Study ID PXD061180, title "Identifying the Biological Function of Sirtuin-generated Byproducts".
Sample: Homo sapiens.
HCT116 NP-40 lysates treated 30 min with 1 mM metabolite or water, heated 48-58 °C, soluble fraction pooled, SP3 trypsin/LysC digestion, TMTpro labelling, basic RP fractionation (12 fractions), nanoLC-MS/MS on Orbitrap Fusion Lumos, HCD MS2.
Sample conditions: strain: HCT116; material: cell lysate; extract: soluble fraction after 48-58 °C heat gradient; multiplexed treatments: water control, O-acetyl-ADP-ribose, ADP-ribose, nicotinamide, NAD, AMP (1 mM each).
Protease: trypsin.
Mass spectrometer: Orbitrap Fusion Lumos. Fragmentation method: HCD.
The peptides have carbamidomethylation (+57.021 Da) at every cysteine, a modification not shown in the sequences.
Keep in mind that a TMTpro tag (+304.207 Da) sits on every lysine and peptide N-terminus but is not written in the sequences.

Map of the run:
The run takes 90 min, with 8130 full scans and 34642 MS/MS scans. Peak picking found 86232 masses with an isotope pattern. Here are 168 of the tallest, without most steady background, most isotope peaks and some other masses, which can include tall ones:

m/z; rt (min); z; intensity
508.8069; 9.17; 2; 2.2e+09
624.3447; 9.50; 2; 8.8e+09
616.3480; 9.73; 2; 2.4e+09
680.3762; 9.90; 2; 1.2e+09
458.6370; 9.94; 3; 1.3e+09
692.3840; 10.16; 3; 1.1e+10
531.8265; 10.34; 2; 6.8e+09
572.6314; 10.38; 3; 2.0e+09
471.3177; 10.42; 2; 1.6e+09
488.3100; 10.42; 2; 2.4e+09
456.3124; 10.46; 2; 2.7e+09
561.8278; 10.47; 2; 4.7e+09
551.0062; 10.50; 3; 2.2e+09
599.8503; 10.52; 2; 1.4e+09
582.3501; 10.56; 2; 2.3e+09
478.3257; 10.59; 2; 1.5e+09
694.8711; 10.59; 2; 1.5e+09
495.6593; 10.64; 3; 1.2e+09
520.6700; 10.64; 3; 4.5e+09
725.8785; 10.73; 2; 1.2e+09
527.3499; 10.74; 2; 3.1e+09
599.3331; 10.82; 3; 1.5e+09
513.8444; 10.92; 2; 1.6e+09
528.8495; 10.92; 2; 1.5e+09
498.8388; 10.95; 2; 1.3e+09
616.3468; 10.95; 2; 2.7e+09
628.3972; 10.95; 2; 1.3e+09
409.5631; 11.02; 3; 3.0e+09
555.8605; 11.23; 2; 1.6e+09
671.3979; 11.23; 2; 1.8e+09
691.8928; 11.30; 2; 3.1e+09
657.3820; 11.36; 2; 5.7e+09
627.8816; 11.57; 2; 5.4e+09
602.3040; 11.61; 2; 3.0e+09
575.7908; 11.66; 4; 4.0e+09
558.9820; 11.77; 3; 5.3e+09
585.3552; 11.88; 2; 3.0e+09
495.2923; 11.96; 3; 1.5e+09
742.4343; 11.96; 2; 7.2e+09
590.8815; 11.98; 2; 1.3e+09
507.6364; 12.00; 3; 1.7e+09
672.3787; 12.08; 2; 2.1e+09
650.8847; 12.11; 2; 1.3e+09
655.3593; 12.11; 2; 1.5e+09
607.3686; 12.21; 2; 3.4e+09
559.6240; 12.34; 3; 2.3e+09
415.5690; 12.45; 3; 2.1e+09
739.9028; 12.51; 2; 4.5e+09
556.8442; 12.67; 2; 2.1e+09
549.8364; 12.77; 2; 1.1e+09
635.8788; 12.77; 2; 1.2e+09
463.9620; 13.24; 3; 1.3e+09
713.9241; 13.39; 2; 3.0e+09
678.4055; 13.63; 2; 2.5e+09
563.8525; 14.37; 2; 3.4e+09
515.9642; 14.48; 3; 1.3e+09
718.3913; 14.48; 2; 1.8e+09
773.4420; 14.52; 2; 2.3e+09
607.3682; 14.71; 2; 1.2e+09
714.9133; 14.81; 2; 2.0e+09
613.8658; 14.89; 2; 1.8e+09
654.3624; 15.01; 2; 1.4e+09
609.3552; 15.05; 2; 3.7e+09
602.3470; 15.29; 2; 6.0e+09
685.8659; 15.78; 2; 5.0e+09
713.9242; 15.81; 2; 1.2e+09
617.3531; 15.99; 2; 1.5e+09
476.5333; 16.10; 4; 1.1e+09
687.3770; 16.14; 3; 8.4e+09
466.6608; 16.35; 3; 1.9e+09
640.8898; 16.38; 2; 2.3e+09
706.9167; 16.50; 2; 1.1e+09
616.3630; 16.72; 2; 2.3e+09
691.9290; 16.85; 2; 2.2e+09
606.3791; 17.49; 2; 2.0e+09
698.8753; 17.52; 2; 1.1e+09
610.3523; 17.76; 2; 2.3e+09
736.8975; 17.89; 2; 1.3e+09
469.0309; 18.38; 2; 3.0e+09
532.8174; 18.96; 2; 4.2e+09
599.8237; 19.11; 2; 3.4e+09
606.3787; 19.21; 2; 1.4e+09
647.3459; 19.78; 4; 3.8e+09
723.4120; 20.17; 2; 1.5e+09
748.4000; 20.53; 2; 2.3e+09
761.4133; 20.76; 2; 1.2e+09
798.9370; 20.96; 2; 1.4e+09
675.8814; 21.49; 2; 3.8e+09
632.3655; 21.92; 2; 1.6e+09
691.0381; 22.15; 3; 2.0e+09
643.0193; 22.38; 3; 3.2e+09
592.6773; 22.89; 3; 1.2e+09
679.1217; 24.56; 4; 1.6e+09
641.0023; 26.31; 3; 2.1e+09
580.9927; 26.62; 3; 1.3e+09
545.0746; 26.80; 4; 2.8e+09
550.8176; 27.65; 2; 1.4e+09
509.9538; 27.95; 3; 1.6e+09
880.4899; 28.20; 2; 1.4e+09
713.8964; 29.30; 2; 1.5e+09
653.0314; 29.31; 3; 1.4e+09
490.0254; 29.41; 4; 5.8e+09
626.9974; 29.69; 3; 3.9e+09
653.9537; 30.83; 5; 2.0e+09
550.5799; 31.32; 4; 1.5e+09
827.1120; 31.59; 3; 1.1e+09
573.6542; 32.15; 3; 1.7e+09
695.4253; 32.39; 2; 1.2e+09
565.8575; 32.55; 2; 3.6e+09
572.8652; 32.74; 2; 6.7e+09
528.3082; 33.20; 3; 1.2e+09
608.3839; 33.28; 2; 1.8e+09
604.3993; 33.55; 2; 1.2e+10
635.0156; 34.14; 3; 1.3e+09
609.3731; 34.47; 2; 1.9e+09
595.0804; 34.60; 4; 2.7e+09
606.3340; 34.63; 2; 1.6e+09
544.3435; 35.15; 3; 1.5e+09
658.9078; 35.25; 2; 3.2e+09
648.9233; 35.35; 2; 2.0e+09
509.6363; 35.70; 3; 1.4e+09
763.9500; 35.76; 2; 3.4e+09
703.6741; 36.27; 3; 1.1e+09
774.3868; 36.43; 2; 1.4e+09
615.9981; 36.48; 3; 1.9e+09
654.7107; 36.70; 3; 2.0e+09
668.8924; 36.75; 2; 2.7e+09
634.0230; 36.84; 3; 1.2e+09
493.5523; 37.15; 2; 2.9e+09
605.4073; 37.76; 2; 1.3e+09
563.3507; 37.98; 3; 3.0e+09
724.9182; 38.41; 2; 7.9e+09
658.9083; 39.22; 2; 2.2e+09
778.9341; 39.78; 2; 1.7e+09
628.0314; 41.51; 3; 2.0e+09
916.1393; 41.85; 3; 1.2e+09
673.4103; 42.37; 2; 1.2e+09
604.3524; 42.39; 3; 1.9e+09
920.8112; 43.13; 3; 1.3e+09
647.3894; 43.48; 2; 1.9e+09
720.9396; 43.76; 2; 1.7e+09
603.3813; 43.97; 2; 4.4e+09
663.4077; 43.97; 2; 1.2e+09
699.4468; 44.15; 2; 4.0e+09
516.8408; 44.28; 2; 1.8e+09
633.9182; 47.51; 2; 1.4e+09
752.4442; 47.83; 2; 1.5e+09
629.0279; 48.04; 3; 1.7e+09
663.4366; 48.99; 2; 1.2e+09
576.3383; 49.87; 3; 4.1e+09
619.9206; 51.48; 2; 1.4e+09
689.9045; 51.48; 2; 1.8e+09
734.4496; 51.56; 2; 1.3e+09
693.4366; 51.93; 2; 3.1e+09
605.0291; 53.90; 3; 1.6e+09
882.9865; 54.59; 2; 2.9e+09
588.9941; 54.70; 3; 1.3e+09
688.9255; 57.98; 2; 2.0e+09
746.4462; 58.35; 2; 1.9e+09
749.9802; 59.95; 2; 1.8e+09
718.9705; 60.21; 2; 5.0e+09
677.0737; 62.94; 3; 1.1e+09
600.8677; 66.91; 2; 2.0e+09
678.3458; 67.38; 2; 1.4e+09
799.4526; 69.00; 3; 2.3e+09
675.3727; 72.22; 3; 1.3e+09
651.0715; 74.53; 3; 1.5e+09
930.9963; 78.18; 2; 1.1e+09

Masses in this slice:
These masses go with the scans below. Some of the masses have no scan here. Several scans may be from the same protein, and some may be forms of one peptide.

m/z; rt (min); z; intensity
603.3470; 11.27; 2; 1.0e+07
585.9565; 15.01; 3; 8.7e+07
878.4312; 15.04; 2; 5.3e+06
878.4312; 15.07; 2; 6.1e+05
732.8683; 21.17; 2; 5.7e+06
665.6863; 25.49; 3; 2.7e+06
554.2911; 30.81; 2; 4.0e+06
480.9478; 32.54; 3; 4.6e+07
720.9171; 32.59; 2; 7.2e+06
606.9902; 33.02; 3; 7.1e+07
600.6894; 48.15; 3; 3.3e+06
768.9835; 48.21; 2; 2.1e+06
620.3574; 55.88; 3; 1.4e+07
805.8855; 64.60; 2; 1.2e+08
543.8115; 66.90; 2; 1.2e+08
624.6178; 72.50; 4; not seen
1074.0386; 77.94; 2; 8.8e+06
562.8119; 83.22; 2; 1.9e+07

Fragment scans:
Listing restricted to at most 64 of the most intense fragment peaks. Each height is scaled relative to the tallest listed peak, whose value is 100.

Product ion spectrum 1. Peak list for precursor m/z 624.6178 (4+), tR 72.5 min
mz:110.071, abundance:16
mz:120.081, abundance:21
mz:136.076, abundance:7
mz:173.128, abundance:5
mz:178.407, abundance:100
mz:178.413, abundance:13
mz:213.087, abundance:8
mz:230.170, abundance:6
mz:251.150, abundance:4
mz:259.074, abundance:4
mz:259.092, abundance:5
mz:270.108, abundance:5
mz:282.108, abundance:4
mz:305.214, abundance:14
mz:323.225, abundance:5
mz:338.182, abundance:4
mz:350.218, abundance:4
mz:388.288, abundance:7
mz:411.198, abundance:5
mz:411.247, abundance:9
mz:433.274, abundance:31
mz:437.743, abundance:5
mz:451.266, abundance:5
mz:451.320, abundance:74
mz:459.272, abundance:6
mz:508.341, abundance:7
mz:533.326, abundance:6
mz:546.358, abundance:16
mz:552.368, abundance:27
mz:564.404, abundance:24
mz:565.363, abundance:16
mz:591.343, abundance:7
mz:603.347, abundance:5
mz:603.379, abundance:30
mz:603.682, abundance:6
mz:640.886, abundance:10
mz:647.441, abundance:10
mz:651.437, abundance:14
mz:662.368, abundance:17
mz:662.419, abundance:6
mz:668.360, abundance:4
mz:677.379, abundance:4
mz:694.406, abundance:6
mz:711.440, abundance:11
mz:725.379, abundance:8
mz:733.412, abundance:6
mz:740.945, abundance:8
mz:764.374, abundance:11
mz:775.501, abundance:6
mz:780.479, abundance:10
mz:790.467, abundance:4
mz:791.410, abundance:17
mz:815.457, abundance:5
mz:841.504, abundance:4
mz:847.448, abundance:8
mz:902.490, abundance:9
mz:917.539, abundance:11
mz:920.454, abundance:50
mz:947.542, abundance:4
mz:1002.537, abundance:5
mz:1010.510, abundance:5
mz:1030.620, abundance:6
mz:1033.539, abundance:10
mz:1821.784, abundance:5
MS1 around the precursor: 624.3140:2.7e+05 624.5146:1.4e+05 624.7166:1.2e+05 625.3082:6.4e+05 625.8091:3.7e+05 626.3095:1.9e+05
Peak labels:
* 451.320 = y1 +K
* 552.368 = y2 +T
* 651.437 = y3 +V
* 780.479 = y4 +E
* 917.539 = y5 +H
* 459.272 = y5(2+)
* 1030.620 = y6 +I
* 640.886 = y8(2+) +HL
* 740.945 = y10(2+) +TV
* 433.274 = b1 +Q
* 546.358 = b2 +L
* 603.379 = b3 +G
* 815.457 = b5 +PD
* 902.490 = b6 +S
* 668.360 = b10-NH3(2+)
* 270.108 = GPD internal
* 338.182 = TVH internal
* 350.218 = VHL internal
* 451.266 = LTVH internal
* 110.071 = imm(H)
* 305.214 = whole tag
Leading candidate: QLGPDSLTVHLIHEVTK
Confidence: confident, 99%
Competing matches: none found
Protein: Neutral alpha-glucosidase AB (GANAB, Q14697)

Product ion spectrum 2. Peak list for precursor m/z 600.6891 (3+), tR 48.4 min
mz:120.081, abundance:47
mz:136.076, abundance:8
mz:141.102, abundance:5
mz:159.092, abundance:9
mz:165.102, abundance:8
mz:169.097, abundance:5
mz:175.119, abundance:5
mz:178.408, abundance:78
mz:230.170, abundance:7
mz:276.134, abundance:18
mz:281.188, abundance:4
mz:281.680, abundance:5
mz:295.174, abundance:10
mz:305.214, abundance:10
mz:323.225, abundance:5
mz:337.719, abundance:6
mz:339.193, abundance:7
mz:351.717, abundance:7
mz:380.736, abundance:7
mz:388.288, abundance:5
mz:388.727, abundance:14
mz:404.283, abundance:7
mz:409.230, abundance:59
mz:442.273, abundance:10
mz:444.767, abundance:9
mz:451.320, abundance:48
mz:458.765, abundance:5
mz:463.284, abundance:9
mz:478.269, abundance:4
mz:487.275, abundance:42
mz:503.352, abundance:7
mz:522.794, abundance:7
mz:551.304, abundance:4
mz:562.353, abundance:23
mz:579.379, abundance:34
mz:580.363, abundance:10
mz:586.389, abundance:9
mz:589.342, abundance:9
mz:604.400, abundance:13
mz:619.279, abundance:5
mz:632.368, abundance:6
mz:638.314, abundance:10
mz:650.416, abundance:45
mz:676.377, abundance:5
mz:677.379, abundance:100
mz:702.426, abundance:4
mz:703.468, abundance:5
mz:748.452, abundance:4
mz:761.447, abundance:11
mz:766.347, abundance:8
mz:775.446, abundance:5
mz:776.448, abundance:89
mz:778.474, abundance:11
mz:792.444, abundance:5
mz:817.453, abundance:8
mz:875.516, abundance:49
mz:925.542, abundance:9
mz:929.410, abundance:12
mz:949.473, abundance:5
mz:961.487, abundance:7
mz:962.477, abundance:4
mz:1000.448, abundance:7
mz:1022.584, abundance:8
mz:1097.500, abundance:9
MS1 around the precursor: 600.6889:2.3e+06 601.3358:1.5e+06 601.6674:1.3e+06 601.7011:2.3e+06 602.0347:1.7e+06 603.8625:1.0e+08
Peak labels:
* 451.320 = y1 +K
* 579.379 = y2 +Q
* 650.416 = y3 +A
* 778.474 = y4 +Q
* 925.542 = y5 +F
* 463.284 = b2 +SA
* 562.353 = b3 +V
* 677.379 = b4 +D
* 776.448 = b5 +V
* 875.516 = b6 +V
* 1022.584 = b7 +F
* 281.680 = y2-NH3(2+)
* 761.447 = y4-NH3
* 748.452 = a5
* 276.134 = FQ internal
* 120.081 = imm(F)
* 305.214 = whole tag
Leading candidate: SAVDVVFQAQK
Confidence: confident, 99%
Competing matches: none found
Protein: Elongator complex protein 6 (ELP6, Q0PNE2)

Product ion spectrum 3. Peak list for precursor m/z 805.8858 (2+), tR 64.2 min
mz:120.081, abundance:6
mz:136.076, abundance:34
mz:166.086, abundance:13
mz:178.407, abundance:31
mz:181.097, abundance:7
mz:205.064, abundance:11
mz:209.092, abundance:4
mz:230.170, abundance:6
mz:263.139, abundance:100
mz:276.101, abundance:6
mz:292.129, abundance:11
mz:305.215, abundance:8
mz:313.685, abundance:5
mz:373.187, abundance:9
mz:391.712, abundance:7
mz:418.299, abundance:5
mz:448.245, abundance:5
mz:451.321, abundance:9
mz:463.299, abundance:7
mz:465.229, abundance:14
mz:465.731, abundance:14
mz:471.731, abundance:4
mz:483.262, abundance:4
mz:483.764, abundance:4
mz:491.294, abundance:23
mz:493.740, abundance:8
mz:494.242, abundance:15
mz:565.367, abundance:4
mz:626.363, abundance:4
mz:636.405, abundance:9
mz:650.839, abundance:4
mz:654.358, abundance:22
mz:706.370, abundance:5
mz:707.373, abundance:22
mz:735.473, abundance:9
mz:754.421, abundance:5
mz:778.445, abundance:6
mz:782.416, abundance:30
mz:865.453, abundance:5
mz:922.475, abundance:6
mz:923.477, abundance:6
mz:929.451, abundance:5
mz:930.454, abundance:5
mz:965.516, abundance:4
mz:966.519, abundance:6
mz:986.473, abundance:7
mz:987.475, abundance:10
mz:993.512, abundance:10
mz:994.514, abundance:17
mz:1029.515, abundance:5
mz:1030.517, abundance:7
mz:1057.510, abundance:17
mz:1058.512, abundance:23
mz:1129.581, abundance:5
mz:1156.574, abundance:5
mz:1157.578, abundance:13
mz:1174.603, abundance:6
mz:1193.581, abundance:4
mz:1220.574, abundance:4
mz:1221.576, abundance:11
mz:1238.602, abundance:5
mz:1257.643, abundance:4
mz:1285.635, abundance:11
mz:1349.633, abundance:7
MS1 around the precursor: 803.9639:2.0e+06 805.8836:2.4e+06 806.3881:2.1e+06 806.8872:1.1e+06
Peak labels:
* 166.086 = y1 +F
* 263.139 = y2 +P
* 491.294 = b1 +W
* 654.358 = b2 +Y
* 782.416 = b3 +Q
* 929.451 = b4 +M(ox)
* 986.473 = b5 +G
* 1057.510 = b6 +A
* 1220.574 = b7 +Y
* 373.187 = y3-H2O
* 865.453 = b4-CH4SO
* 922.475 = b5-CH4SO
* 993.512 = b6-CH4SO
* 1156.574 = b7-CH4SO
* 463.299 = a1
* 626.363 = a2
* 754.421 = a3
* 1029.515 = a6
* 276.101 = M(ox)GA internal
* 292.129 = GAY internal
* 120.081 = imm(F)
* 136.076 = imm(Y)
* 305.215 = whole tag
* 923.477 = b5-CH4SO isotope
* 930.454 = b4 isotope
Leading candidate: WYQM(ox)GAYQPF
Confidence: confident, 99%
Competing matches: none found
Protein: Neutral alpha-glucosidase AB (GANAB, Q14697)

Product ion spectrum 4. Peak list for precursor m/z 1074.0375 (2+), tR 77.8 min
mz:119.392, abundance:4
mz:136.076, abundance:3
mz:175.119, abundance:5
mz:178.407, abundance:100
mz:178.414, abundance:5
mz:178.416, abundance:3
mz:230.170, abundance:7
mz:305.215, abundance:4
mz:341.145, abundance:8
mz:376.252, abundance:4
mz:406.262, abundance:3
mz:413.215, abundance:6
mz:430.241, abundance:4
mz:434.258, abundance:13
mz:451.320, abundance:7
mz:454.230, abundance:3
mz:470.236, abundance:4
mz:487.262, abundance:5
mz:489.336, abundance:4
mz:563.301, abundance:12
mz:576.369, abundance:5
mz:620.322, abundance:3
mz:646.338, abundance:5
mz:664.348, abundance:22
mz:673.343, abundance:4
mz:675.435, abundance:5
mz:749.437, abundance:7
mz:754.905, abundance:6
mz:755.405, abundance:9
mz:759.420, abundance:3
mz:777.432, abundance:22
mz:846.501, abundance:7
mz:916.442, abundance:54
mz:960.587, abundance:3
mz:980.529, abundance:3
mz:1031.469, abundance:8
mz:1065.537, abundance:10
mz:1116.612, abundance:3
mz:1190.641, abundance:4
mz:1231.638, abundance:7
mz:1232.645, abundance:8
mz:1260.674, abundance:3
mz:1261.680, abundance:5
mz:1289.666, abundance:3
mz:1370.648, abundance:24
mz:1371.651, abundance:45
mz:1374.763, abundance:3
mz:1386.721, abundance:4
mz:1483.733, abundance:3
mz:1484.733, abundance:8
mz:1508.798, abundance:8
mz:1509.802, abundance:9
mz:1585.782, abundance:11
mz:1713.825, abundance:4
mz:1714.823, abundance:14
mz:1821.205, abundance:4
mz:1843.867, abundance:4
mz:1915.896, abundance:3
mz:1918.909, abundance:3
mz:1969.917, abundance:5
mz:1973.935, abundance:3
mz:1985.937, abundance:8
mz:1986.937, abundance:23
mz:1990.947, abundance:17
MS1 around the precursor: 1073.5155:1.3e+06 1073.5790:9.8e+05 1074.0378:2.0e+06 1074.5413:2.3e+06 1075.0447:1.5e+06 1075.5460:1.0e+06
Peak labels:
* 175.119 = y1 +R
* 430.241 = y4 +PGT
* 487.262 = y5 +G
* 673.343 = y6 +W
* 916.442 = y8 +GW
* 1031.469 = y9 +D
* 1370.648 = y12 +PLE
* 1483.733 = y13 +L
* 1713.825 = y15 +ET
* 434.258 = b1 +E
* 563.301 = b2 +E
* 664.348 = b3 +T
* 777.432 = b4 +L
* 1116.612 = b7 +PLE
* 1231.638 = b8 +D
* 413.215 = y4-NH3
* 470.236 = y5-NH3
* 646.338 = b3-H2O
* 759.420 = b4-H2O
* 406.262 = a1
* 749.437 = a4
* 1065.537 = precursor-NH3(2+)
* 305.215 = whole tag
* 1232.645 = b8 isotope
Leading candidate: EETLPLEDGWWGPGTR
Confidence: confident, 99%
Competing matches: none found
Protein: Epoxide hydrolase 1 (EPHX1, P07099)

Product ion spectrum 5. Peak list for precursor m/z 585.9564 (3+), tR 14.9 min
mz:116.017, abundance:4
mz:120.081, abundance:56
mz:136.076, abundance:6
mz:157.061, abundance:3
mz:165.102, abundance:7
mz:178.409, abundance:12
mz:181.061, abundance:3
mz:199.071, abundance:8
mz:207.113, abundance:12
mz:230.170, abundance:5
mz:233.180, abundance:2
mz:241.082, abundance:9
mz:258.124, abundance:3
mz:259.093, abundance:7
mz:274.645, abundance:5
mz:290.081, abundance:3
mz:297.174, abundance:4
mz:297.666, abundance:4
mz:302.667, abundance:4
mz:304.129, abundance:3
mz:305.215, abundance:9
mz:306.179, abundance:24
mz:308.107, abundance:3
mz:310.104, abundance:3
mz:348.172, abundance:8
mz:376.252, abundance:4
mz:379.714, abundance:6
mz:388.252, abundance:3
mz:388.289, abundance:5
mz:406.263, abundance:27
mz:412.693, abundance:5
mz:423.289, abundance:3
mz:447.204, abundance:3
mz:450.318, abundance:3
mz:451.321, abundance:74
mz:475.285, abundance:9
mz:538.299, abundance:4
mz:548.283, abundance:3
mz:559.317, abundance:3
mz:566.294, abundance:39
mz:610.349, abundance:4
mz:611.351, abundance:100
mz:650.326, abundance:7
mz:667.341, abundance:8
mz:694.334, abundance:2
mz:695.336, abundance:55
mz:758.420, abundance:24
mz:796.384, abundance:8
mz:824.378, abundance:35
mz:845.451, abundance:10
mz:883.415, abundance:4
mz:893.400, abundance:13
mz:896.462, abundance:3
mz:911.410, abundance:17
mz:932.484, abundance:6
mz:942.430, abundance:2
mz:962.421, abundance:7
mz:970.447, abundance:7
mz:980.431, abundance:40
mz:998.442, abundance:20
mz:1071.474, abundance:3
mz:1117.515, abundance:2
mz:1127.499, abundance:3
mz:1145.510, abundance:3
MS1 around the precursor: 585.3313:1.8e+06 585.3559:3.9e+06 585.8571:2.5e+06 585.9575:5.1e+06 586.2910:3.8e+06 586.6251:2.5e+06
Peak labels:
* 451.321 = y1 +K
* 611.351 = y2 +C
* 306.179 = y2(2+)
* 758.420 = y3 +F
* 379.714 = y3(2+)
* 845.451 = y4 +S
* 932.484 = y5 +S
* 406.263 = b1 +T
* 566.294 = b2 +C
* 695.336 = b3 +E
* 824.378 = b4 +E
* 911.410 = b5 +S
* 998.442 = b6 +S
* 1145.510 = b7 +F
* 297.666 = y2-NH3(2+)
* 548.283 = b2-H2O
* 893.400 = b5-H2O
* 980.431 = b6-H2O
* 1127.499 = b7-H2O
* 538.299 = a2
* 667.341 = a3
* 796.384 = a4
* 883.415 = a5
* 970.447 = a6
* 1117.515 = a7
* 241.082 = EE-H2O internal
* 259.093 = EE internal
* 290.081 = CE internal
* 308.107 = FC internal
* 120.081 = imm(F)
* 305.215 = whole tag
Leading candidate: TCEESSFCK
Confidence: confident, 99%
Competing matches: none found
Protein: Neutral alpha-glucosidase AB (GANAB, Q14697)

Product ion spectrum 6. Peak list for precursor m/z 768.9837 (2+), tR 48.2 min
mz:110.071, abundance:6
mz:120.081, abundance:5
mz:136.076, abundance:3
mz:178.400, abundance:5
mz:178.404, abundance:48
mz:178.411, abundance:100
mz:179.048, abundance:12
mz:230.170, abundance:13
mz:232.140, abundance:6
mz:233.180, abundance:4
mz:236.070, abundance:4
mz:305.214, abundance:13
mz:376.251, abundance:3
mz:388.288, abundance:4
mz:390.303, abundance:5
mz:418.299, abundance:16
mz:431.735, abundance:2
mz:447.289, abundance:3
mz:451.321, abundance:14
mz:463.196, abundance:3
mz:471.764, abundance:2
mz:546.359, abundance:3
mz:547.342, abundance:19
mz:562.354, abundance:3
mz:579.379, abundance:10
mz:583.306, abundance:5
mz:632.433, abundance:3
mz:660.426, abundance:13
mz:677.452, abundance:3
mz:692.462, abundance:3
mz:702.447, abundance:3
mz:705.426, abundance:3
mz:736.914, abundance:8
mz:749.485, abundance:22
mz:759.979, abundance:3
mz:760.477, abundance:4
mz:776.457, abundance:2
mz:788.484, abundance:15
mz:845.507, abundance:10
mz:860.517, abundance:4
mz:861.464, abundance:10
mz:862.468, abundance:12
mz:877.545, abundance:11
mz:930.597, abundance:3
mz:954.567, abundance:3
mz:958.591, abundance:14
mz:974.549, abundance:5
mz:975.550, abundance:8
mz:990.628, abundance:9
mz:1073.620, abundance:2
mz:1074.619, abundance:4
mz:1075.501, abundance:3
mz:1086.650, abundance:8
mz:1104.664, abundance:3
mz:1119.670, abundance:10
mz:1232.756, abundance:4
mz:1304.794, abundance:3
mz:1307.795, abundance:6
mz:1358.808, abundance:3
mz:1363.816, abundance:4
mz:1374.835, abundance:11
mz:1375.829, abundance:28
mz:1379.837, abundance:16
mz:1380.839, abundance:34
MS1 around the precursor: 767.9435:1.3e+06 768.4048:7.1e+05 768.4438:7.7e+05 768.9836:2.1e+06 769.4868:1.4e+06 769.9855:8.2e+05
Peak labels:
* 451.321 = y1 +K
* 579.379 = y2 +Q
* 692.462 = y3 +L
* 749.485 = y4 +G
* 877.545 = y5 +Q
* 990.628 = y6 +L
* 1119.670 = y7 +E
* 418.299 = b1 +L
* 547.342 = b2 +E
* 660.426 = b3 +L
* 788.484 = b4 +Q
* 845.507 = b5 +G
* 958.591 = b6 +L
* 1086.650 = b7 +Q
* 562.354 = y2-NH3
* 860.517 = y5-NH3
* 390.303 = a1
* 632.433 = a3
* 930.597 = a6
* 759.979 = precursor-H2O(2+)
* 760.477 = precursor-NH3(2+)
* 305.214 = whole tag
Leading candidate: LELQGLQK
Confidence: confident, 99%
Competing matches: none found
Protein: Neutral alpha-glucosidase AB (GANAB, Q14697)

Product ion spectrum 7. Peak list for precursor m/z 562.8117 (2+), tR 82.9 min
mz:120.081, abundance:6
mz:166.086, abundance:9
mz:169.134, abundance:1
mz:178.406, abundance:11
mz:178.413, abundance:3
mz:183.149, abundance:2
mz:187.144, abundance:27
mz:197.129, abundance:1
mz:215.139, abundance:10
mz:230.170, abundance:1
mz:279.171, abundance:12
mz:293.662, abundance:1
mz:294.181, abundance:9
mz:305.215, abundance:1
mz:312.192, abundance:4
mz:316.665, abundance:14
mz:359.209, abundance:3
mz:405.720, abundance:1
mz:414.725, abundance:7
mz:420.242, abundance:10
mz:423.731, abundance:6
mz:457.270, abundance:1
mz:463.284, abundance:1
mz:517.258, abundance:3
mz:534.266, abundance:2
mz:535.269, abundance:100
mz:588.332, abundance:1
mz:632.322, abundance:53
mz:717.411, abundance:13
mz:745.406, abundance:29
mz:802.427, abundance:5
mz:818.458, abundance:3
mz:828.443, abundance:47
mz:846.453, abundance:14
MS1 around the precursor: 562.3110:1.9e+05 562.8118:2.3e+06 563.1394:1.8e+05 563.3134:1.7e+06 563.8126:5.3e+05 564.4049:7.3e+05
Peak labels:
* 166.086 = y1 +F
* 279.171 = y2 +L
* 420.242 = b1 +D
* 535.269 = b2 +D
* 632.322 = b3 +P
* 745.406 = b4 +I
* 846.453 = b5 +T
* 517.258 = b2-H2O
* 828.443 = b5-H2O
* 717.411 = a4
* 818.458 = a5
* 187.144 = IT-CO internal
* 197.129 = IT-H2O internal
* 215.139 = IT internal
* 294.181 = PIT-H2O internal
* 312.192 = PIT internal
* 120.081 = imm(F)
* 305.215 = whole tag
Leading candidate: DDPITLF
Confidence: confident, 99%
Competing matches: none found
Protein: Neutral alpha-glucosidase AB (GANAB, Q14697)

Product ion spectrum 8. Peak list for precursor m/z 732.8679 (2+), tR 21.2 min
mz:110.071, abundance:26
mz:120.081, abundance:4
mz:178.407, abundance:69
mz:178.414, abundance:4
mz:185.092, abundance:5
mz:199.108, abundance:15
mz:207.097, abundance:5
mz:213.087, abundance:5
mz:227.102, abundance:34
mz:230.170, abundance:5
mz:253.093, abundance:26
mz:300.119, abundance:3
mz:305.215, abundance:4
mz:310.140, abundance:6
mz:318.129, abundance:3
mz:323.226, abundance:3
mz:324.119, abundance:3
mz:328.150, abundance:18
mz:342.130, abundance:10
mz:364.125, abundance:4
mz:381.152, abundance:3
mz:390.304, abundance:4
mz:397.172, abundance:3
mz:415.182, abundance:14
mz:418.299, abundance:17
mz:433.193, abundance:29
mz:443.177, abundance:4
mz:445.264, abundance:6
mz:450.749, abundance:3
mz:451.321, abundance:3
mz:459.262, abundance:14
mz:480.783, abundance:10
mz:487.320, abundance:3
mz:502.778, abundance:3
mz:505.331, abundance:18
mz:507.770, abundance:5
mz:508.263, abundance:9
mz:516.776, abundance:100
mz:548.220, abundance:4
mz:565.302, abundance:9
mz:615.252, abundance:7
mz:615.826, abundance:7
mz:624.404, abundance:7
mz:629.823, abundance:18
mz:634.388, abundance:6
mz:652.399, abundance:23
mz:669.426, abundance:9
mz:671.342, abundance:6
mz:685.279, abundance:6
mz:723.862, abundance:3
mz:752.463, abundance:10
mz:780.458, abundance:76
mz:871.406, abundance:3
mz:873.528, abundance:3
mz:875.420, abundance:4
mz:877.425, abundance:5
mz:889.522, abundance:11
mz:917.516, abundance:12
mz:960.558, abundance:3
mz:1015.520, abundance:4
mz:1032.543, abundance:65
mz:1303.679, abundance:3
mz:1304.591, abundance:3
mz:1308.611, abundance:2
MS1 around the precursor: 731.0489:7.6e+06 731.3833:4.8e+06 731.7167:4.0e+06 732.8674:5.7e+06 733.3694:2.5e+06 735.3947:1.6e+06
Peak labels:
* 207.097 = y2 +TS
* 433.193 = y4 +PE
* 548.220 = y5 +D
* 685.279 = y6 +H
* 418.299 = b1 +L
* 505.331 = b2 +S
* 652.399 = b3 +F
* 780.458 = b4 +Q
* 917.516 = b5 +H
* 459.262 = b5(2+)
* 1032.543 = b6 +D
* 516.776 = b6(2+)
* 565.302 = b7(2+) +P
* 629.823 = b8(2+) +E
* 318.129 = y3-H2O
* 415.182 = y4-H2O
* 487.320 = b2-H2O
* 634.388 = b3-H2O
* 450.749 = b5-NH3(2+)
* 1015.520 = b6-NH3
* 507.770 = b6-H2O(2+)
* 508.263 = b6-NH3(2+)
* 671.342 = b9-H2O(2+)
* 390.304 = a1
* 624.404 = a3
* 752.463 = a4
* 889.522 = a5
* 723.862 = precursor-H2O(2+)
* 185.092 = DP-CO internal
* 199.108 = PE-CO internal
* 213.087 = DP internal
* 227.102 = PE internal
* 253.093 = HD internal
* 310.140 = PET-H2O internal
* 324.119 = DPE-H2O internal
* 328.150 = PET internal
* 342.130 = DPE internal
* 381.152 = QHD internal
* 443.177 = DPET internal
* 110.071 = imm(H)
* 120.081 = imm(F)
* 305.215 = whole tag
Leading candidate: LSFQHDPETS
Confidence: confident, 99%
Competing matches: none found
Protein: Neutral alpha-glucosidase AB (GANAB, Q14697)

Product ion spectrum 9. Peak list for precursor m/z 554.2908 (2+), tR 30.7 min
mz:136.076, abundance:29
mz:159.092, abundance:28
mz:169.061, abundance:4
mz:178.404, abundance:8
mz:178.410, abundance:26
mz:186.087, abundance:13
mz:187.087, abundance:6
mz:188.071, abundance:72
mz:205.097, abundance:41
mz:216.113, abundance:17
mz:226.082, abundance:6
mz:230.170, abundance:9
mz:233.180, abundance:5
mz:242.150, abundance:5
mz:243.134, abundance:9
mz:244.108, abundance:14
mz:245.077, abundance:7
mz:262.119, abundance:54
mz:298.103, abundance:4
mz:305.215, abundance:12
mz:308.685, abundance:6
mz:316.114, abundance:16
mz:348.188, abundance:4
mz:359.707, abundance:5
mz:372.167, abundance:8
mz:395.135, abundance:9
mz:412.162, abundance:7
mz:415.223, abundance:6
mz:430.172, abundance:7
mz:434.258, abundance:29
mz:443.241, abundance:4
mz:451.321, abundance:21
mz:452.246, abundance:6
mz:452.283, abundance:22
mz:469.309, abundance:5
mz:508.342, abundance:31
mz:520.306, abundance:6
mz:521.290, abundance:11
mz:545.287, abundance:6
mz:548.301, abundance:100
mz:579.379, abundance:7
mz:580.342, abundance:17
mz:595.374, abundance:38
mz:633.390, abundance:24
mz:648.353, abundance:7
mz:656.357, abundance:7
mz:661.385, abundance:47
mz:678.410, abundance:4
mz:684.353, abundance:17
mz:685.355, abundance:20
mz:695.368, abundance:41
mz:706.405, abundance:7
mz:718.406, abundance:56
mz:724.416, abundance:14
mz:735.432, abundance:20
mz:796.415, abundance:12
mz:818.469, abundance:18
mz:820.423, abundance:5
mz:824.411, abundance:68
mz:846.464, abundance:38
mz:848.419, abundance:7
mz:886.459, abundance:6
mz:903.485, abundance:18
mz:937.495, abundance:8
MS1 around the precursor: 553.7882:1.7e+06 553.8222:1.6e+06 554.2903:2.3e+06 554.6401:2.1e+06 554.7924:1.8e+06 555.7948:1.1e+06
Peak labels:
* 205.097 = y1 +W
* 262.119 = y2 +G
* 434.258 = b1 +E
* 548.301 = b2 +N
* 661.385 = b3 +L
* 718.406 = b4 +G
* 846.464 = b5 +Q
* 903.485 = b6 +G
* 187.087 = y1-H2O
* 244.108 = y2-H2O
* 372.167 = y3-H2O
* 430.172 = y4-NH3
* 886.459 = b6-NH3
* 520.306 = a2
* 633.390 = a3
* 818.469 = a5
* 545.287 = precursor-H2O(2+)
* 159.092 = imm(W)
* 305.215 = whole tag
Leading candidate: ENLGQGW
Confidence: confident, 99%
Competing matches: none found
Protein: Epoxide hydrolase 1 (EPHX1, P07099)

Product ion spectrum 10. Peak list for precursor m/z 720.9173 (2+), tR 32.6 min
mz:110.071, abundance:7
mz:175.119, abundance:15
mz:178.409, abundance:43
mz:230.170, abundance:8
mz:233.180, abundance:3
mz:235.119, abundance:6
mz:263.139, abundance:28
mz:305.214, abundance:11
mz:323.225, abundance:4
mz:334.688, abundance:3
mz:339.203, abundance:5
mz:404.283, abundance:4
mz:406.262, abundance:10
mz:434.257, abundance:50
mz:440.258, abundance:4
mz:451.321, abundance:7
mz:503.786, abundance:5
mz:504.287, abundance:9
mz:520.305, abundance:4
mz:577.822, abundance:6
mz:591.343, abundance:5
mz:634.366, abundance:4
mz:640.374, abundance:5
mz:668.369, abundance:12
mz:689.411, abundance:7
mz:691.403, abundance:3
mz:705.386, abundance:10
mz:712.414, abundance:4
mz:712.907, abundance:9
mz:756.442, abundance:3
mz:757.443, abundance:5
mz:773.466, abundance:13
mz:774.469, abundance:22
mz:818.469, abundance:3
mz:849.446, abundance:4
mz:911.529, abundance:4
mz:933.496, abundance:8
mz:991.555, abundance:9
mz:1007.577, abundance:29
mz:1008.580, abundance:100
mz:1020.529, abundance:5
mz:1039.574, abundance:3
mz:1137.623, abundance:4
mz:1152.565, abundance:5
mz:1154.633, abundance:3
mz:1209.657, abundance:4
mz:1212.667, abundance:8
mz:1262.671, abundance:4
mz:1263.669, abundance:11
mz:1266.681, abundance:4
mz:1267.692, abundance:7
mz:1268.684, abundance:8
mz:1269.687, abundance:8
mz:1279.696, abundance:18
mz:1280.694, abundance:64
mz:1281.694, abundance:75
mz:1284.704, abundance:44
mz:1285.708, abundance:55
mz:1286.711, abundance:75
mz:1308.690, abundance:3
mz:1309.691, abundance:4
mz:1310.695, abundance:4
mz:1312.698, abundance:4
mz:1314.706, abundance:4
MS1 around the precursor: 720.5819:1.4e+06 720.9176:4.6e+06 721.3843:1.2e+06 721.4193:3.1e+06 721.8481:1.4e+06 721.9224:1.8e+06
Peak labels:
* 175.119 = y1 +R
* 773.466 = y6
* 1007.577 = y8 +PH
* 504.287 = y8(2+)
* 434.257 = b1 +E
* 668.369 = b3 +PH
* 503.786 = b6(2+) +PLQ
* 756.442 = y6-NH3
* 406.262 = a1
* 640.374 = a3
* 110.071 = imm(H)
* 305.214 = whole tag
Leading candidate: EPHPLQFLR
Confidence: fairly confident, 90%
Competing matches: none found
Protein: Elongator complex protein 6 (ELP6, Q0PNE2)

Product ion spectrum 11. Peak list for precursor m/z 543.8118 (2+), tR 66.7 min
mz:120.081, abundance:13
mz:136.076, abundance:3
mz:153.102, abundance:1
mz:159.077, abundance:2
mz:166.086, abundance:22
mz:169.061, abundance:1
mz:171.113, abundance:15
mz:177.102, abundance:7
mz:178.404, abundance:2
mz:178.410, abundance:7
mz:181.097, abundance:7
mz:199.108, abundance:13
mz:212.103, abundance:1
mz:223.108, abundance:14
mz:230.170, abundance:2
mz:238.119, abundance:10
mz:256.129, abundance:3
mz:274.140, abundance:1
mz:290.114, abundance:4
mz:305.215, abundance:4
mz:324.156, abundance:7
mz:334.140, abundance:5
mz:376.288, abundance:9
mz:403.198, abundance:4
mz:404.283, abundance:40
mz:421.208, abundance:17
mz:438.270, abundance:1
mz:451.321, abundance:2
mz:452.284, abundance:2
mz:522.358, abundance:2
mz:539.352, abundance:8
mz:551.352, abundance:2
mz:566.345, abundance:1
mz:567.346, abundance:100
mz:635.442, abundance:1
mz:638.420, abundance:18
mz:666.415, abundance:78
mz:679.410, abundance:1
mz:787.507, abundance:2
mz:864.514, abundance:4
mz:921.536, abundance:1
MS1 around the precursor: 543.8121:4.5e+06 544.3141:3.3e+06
Peak labels:
* 166.086 = y1 +F
* 223.108 = y2 +G
* 324.156 = y3 +T
* 421.208 = y4 +P
* 404.283 = b1 +V
* 567.346 = b2 +Y
* 666.415 = b3 +V
* 864.514 = b5 +PT
* 921.536 = b6 +G
* 403.198 = y4-H2O
* 376.288 = a1
* 539.352 = a2
* 638.420 = a3
* 159.077 = TG internal
* 171.113 = PT-CO internal
* 181.097 = PT-H2O internal
* 199.108 = PT internal
* 238.119 = PTG-H2O internal
* 256.129 = PTG internal
* 120.081 = imm(F)
* 136.076 = imm(Y)
* 305.215 = whole tag
Leading candidate: VYVPTGF
Confidence: confident, 99%
Competing matches: none found
Protein: Epoxide hydrolase 1 (EPHX1, P07099)

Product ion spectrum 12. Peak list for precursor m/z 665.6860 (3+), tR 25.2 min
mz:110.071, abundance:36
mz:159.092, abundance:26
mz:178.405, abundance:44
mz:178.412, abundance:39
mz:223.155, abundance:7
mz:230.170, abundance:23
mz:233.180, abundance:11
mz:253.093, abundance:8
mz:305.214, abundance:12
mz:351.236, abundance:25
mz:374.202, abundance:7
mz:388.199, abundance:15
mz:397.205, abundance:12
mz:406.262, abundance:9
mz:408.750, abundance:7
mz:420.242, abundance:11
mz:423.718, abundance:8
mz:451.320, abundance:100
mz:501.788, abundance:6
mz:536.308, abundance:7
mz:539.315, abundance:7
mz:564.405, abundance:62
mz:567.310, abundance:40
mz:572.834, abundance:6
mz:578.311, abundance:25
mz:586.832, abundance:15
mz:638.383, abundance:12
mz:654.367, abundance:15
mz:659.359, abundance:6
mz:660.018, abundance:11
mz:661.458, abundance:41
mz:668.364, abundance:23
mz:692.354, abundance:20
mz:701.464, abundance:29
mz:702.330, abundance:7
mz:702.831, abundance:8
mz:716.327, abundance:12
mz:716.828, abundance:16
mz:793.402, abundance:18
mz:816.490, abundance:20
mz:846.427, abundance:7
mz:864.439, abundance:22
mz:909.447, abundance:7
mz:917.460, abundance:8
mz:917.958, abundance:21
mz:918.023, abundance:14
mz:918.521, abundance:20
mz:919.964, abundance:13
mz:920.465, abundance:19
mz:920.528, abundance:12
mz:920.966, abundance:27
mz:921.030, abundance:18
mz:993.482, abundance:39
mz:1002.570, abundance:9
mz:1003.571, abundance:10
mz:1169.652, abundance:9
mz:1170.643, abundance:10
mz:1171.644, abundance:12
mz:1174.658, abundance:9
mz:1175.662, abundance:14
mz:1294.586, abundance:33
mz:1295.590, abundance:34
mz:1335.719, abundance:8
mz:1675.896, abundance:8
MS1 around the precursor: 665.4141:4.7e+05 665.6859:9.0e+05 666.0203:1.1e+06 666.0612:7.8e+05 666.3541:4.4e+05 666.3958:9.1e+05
Peak labels:
* 451.320 = y1 +K
* 564.405 = y2 +L
* 701.464 = y3 +H
* 351.236 = y3(2+)
* 816.490 = y4 +D
* 408.750 = y4(2+)
* 1002.570 = y5 +W
* 501.788 = y5(2+)
* 406.262 = b1 +T
* 578.311 = b3 +GD
* 692.354 = b4 +N
* 793.402 = b5 +T
* 864.439 = b6 +A
* 993.482 = b7 +E
* 1294.586 = b9 +WD
* 716.327 = b10(2+) +H
* 846.427 = b6-H2O
* 253.093 = DH internal
* 110.071 = imm(H)
* 159.092 = imm(W)
* 305.214 = whole tag
* 716.828 = b10(2+) isotope
* 1003.571 = y5 isotope
* 1295.590 = b9 isotope
Leading candidate: TGDNTAEWDHLK
Confidence: confident, 99%
Competing matches: none found
Protein: Neutral alpha-glucosidase AB (GANAB, Q14697)

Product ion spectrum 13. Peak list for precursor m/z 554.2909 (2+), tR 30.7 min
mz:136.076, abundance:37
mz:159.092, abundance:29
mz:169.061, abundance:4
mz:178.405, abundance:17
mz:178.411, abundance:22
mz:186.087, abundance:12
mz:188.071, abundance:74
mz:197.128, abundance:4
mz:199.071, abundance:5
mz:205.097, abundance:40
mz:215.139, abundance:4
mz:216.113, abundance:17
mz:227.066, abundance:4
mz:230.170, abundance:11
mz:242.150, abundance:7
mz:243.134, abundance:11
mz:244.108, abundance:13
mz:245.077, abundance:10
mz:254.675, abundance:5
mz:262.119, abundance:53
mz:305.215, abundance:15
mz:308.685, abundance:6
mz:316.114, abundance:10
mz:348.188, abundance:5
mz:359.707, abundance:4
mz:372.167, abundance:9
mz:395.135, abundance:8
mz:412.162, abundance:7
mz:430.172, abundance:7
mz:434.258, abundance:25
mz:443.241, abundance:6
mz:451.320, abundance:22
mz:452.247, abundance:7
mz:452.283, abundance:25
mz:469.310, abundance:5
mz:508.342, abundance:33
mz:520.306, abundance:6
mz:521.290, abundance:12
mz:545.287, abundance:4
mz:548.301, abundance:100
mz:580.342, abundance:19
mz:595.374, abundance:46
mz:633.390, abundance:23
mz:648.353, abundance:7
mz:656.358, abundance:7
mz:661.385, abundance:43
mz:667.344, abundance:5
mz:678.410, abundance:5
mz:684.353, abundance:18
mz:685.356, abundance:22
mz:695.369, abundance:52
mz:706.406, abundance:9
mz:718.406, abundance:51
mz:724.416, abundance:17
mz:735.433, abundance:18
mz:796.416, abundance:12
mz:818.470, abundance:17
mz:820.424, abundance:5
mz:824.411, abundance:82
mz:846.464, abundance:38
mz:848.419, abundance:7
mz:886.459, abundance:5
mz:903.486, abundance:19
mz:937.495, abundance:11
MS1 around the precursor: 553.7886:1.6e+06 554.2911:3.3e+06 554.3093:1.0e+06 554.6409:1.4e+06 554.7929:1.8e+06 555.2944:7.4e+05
Same precursor as scan 9 and at about the same time. The peaks in common include that scan's b1, b2, b3, b4, b5, b6, y1 and y2.
Peak labels:
* 205.097 = y1 +W
* 262.119 = y2 +G
* 434.258 = b1 +E
* 548.301 = b2 +N
* 661.385 = b3 +L
* 718.406 = b4 +G
* 846.464 = b5 +Q
* 903.486 = b6 +G
* 244.108 = y2-H2O
* 372.167 = y3-H2O
* 430.172 = y4-NH3
* 886.459 = b6-NH3
* 520.306 = a2
* 633.390 = a3
* 818.470 = a5
* 545.287 = precursor-H2O(2+)
* 159.092 = imm(W)
* 305.215 = whole tag
Leading candidate: ENLGQGW
Confidence: confident, 99%
Competing matches: none found
Protein: Epoxide hydrolase 1 (EPHX1, P07099)

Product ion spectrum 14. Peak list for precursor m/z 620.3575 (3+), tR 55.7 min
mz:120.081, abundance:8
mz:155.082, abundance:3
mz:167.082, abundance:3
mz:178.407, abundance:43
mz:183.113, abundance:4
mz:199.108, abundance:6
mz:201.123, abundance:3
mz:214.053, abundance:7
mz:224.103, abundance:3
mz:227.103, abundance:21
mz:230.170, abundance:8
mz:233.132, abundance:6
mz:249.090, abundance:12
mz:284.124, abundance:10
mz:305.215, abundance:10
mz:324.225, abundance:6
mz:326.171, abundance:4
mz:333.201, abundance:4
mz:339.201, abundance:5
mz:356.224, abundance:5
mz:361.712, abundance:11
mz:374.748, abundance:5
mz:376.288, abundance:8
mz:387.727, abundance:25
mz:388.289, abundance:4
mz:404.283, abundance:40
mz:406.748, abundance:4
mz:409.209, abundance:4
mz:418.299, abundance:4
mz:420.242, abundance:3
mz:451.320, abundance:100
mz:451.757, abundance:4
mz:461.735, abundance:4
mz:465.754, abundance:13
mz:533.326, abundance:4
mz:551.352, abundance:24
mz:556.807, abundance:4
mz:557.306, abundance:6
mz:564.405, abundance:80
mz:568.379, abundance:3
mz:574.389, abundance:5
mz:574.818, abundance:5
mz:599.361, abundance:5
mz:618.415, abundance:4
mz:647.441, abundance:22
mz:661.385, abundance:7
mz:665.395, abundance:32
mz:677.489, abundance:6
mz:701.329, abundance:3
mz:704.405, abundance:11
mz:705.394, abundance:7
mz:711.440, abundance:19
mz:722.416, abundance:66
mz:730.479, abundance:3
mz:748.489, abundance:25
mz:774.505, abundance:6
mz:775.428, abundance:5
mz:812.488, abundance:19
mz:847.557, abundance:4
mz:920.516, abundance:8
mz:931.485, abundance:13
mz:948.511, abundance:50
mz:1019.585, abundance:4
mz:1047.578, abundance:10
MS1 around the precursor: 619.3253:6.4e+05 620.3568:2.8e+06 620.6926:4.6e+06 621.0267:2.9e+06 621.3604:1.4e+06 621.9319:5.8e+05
Peak labels:
* 451.320 = y1 +K
* 564.405 = y2 +L
* 711.440 = y3 +M(ox)
* 356.224 = y3(2+)
* 812.488 = y4 +T
* 406.748 = y4(2+)
* 404.283 = b1 +V
* 551.352 = b2 +F
* 665.395 = b3 +N
* 722.416 = b4 +G
* 948.511 = b6 +PE
* 1047.578 = b7 +V
* 647.441 = y3-CH4SO
* 324.225 = y3-CH4SO(2+)
* 748.489 = y4-CH4SO
* 374.748 = y4-CH4SO(2+)
* 847.557 = y5-CH4SO
* 704.405 = b4-H2O
* 705.394 = b4-NH3
* 931.485 = b6-NH3
* 376.288 = a1
* 920.516 = a6
* 1019.585 = a7
* 155.082 = GP internal
* 183.113 = VT-H2O internal
* 199.108 = PE-CO internal
* 201.123 = VT internal
* 227.103 = PE internal
* 249.090 = TM(ox) internal
* 284.124 = GPE internal
* 326.171 = PEV internal
* 120.081 = imm(F)
* 305.215 = whole tag
Leading candidate: VFNGPEVTM(ox)LK
Confidence: confident, 99%
Competing matches: none found
Protein: Neutral alpha-glucosidase AB (GANAB, Q14697)

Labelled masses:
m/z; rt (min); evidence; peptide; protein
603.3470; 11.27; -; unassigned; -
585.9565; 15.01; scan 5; TCEESSFCK; GANAB
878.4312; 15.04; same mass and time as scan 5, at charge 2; TCEESSFCK; GANAB
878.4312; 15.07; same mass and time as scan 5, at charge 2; TCEESSFCK; GANAB
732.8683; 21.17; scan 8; LSFQHDPETS; GANAB
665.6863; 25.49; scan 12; TGDNTAEWDHLK; GANAB
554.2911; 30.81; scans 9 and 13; ENLGQGW; EPHX1
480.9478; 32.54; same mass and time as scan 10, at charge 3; EPHPLQFLR; ELP6
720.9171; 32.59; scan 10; EPHPLQFLR; ELP6
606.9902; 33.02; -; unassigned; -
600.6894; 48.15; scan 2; SAVDVVFQAQK; ELP6
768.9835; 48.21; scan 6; LELQGLQK; GANAB
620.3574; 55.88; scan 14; VFNGPEVTM(ox)LK; GANAB
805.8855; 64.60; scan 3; WYQM(ox)GAYQPF; GANAB
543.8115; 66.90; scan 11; VYVPTGF; EPHX1
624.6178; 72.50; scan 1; QLGPDSLTVHLIHEVTK; GANAB
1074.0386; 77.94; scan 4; EETLPLEDGWWGPGTR; EPHX1
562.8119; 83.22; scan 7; DDPITLF; GANAB

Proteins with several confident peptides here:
- Scans 1, 3, 5, 6, 7, 8, 12 and 14: 8 peptides of Neutral alpha-glucosidase AB (GANAB, Q14697). These scans cover residues 40-48, 68-84, 89-96, 548-558, 616-627, 663-672, 825-831 and 915-924 of its 944 residues.
- Scans 2 and 10: 2 peptides of Elongator complex protein 6 (ELP6, Q0PNE2). These scans cover residues 89-108 of its 266 residues.
- Scans 4, 9, 11 and 13: 3 peptides of Epoxide hydrolase 1 (EPHX1, P07099). These scans cover residues 24-39, 376-382 and 392-398 of its 455 residues.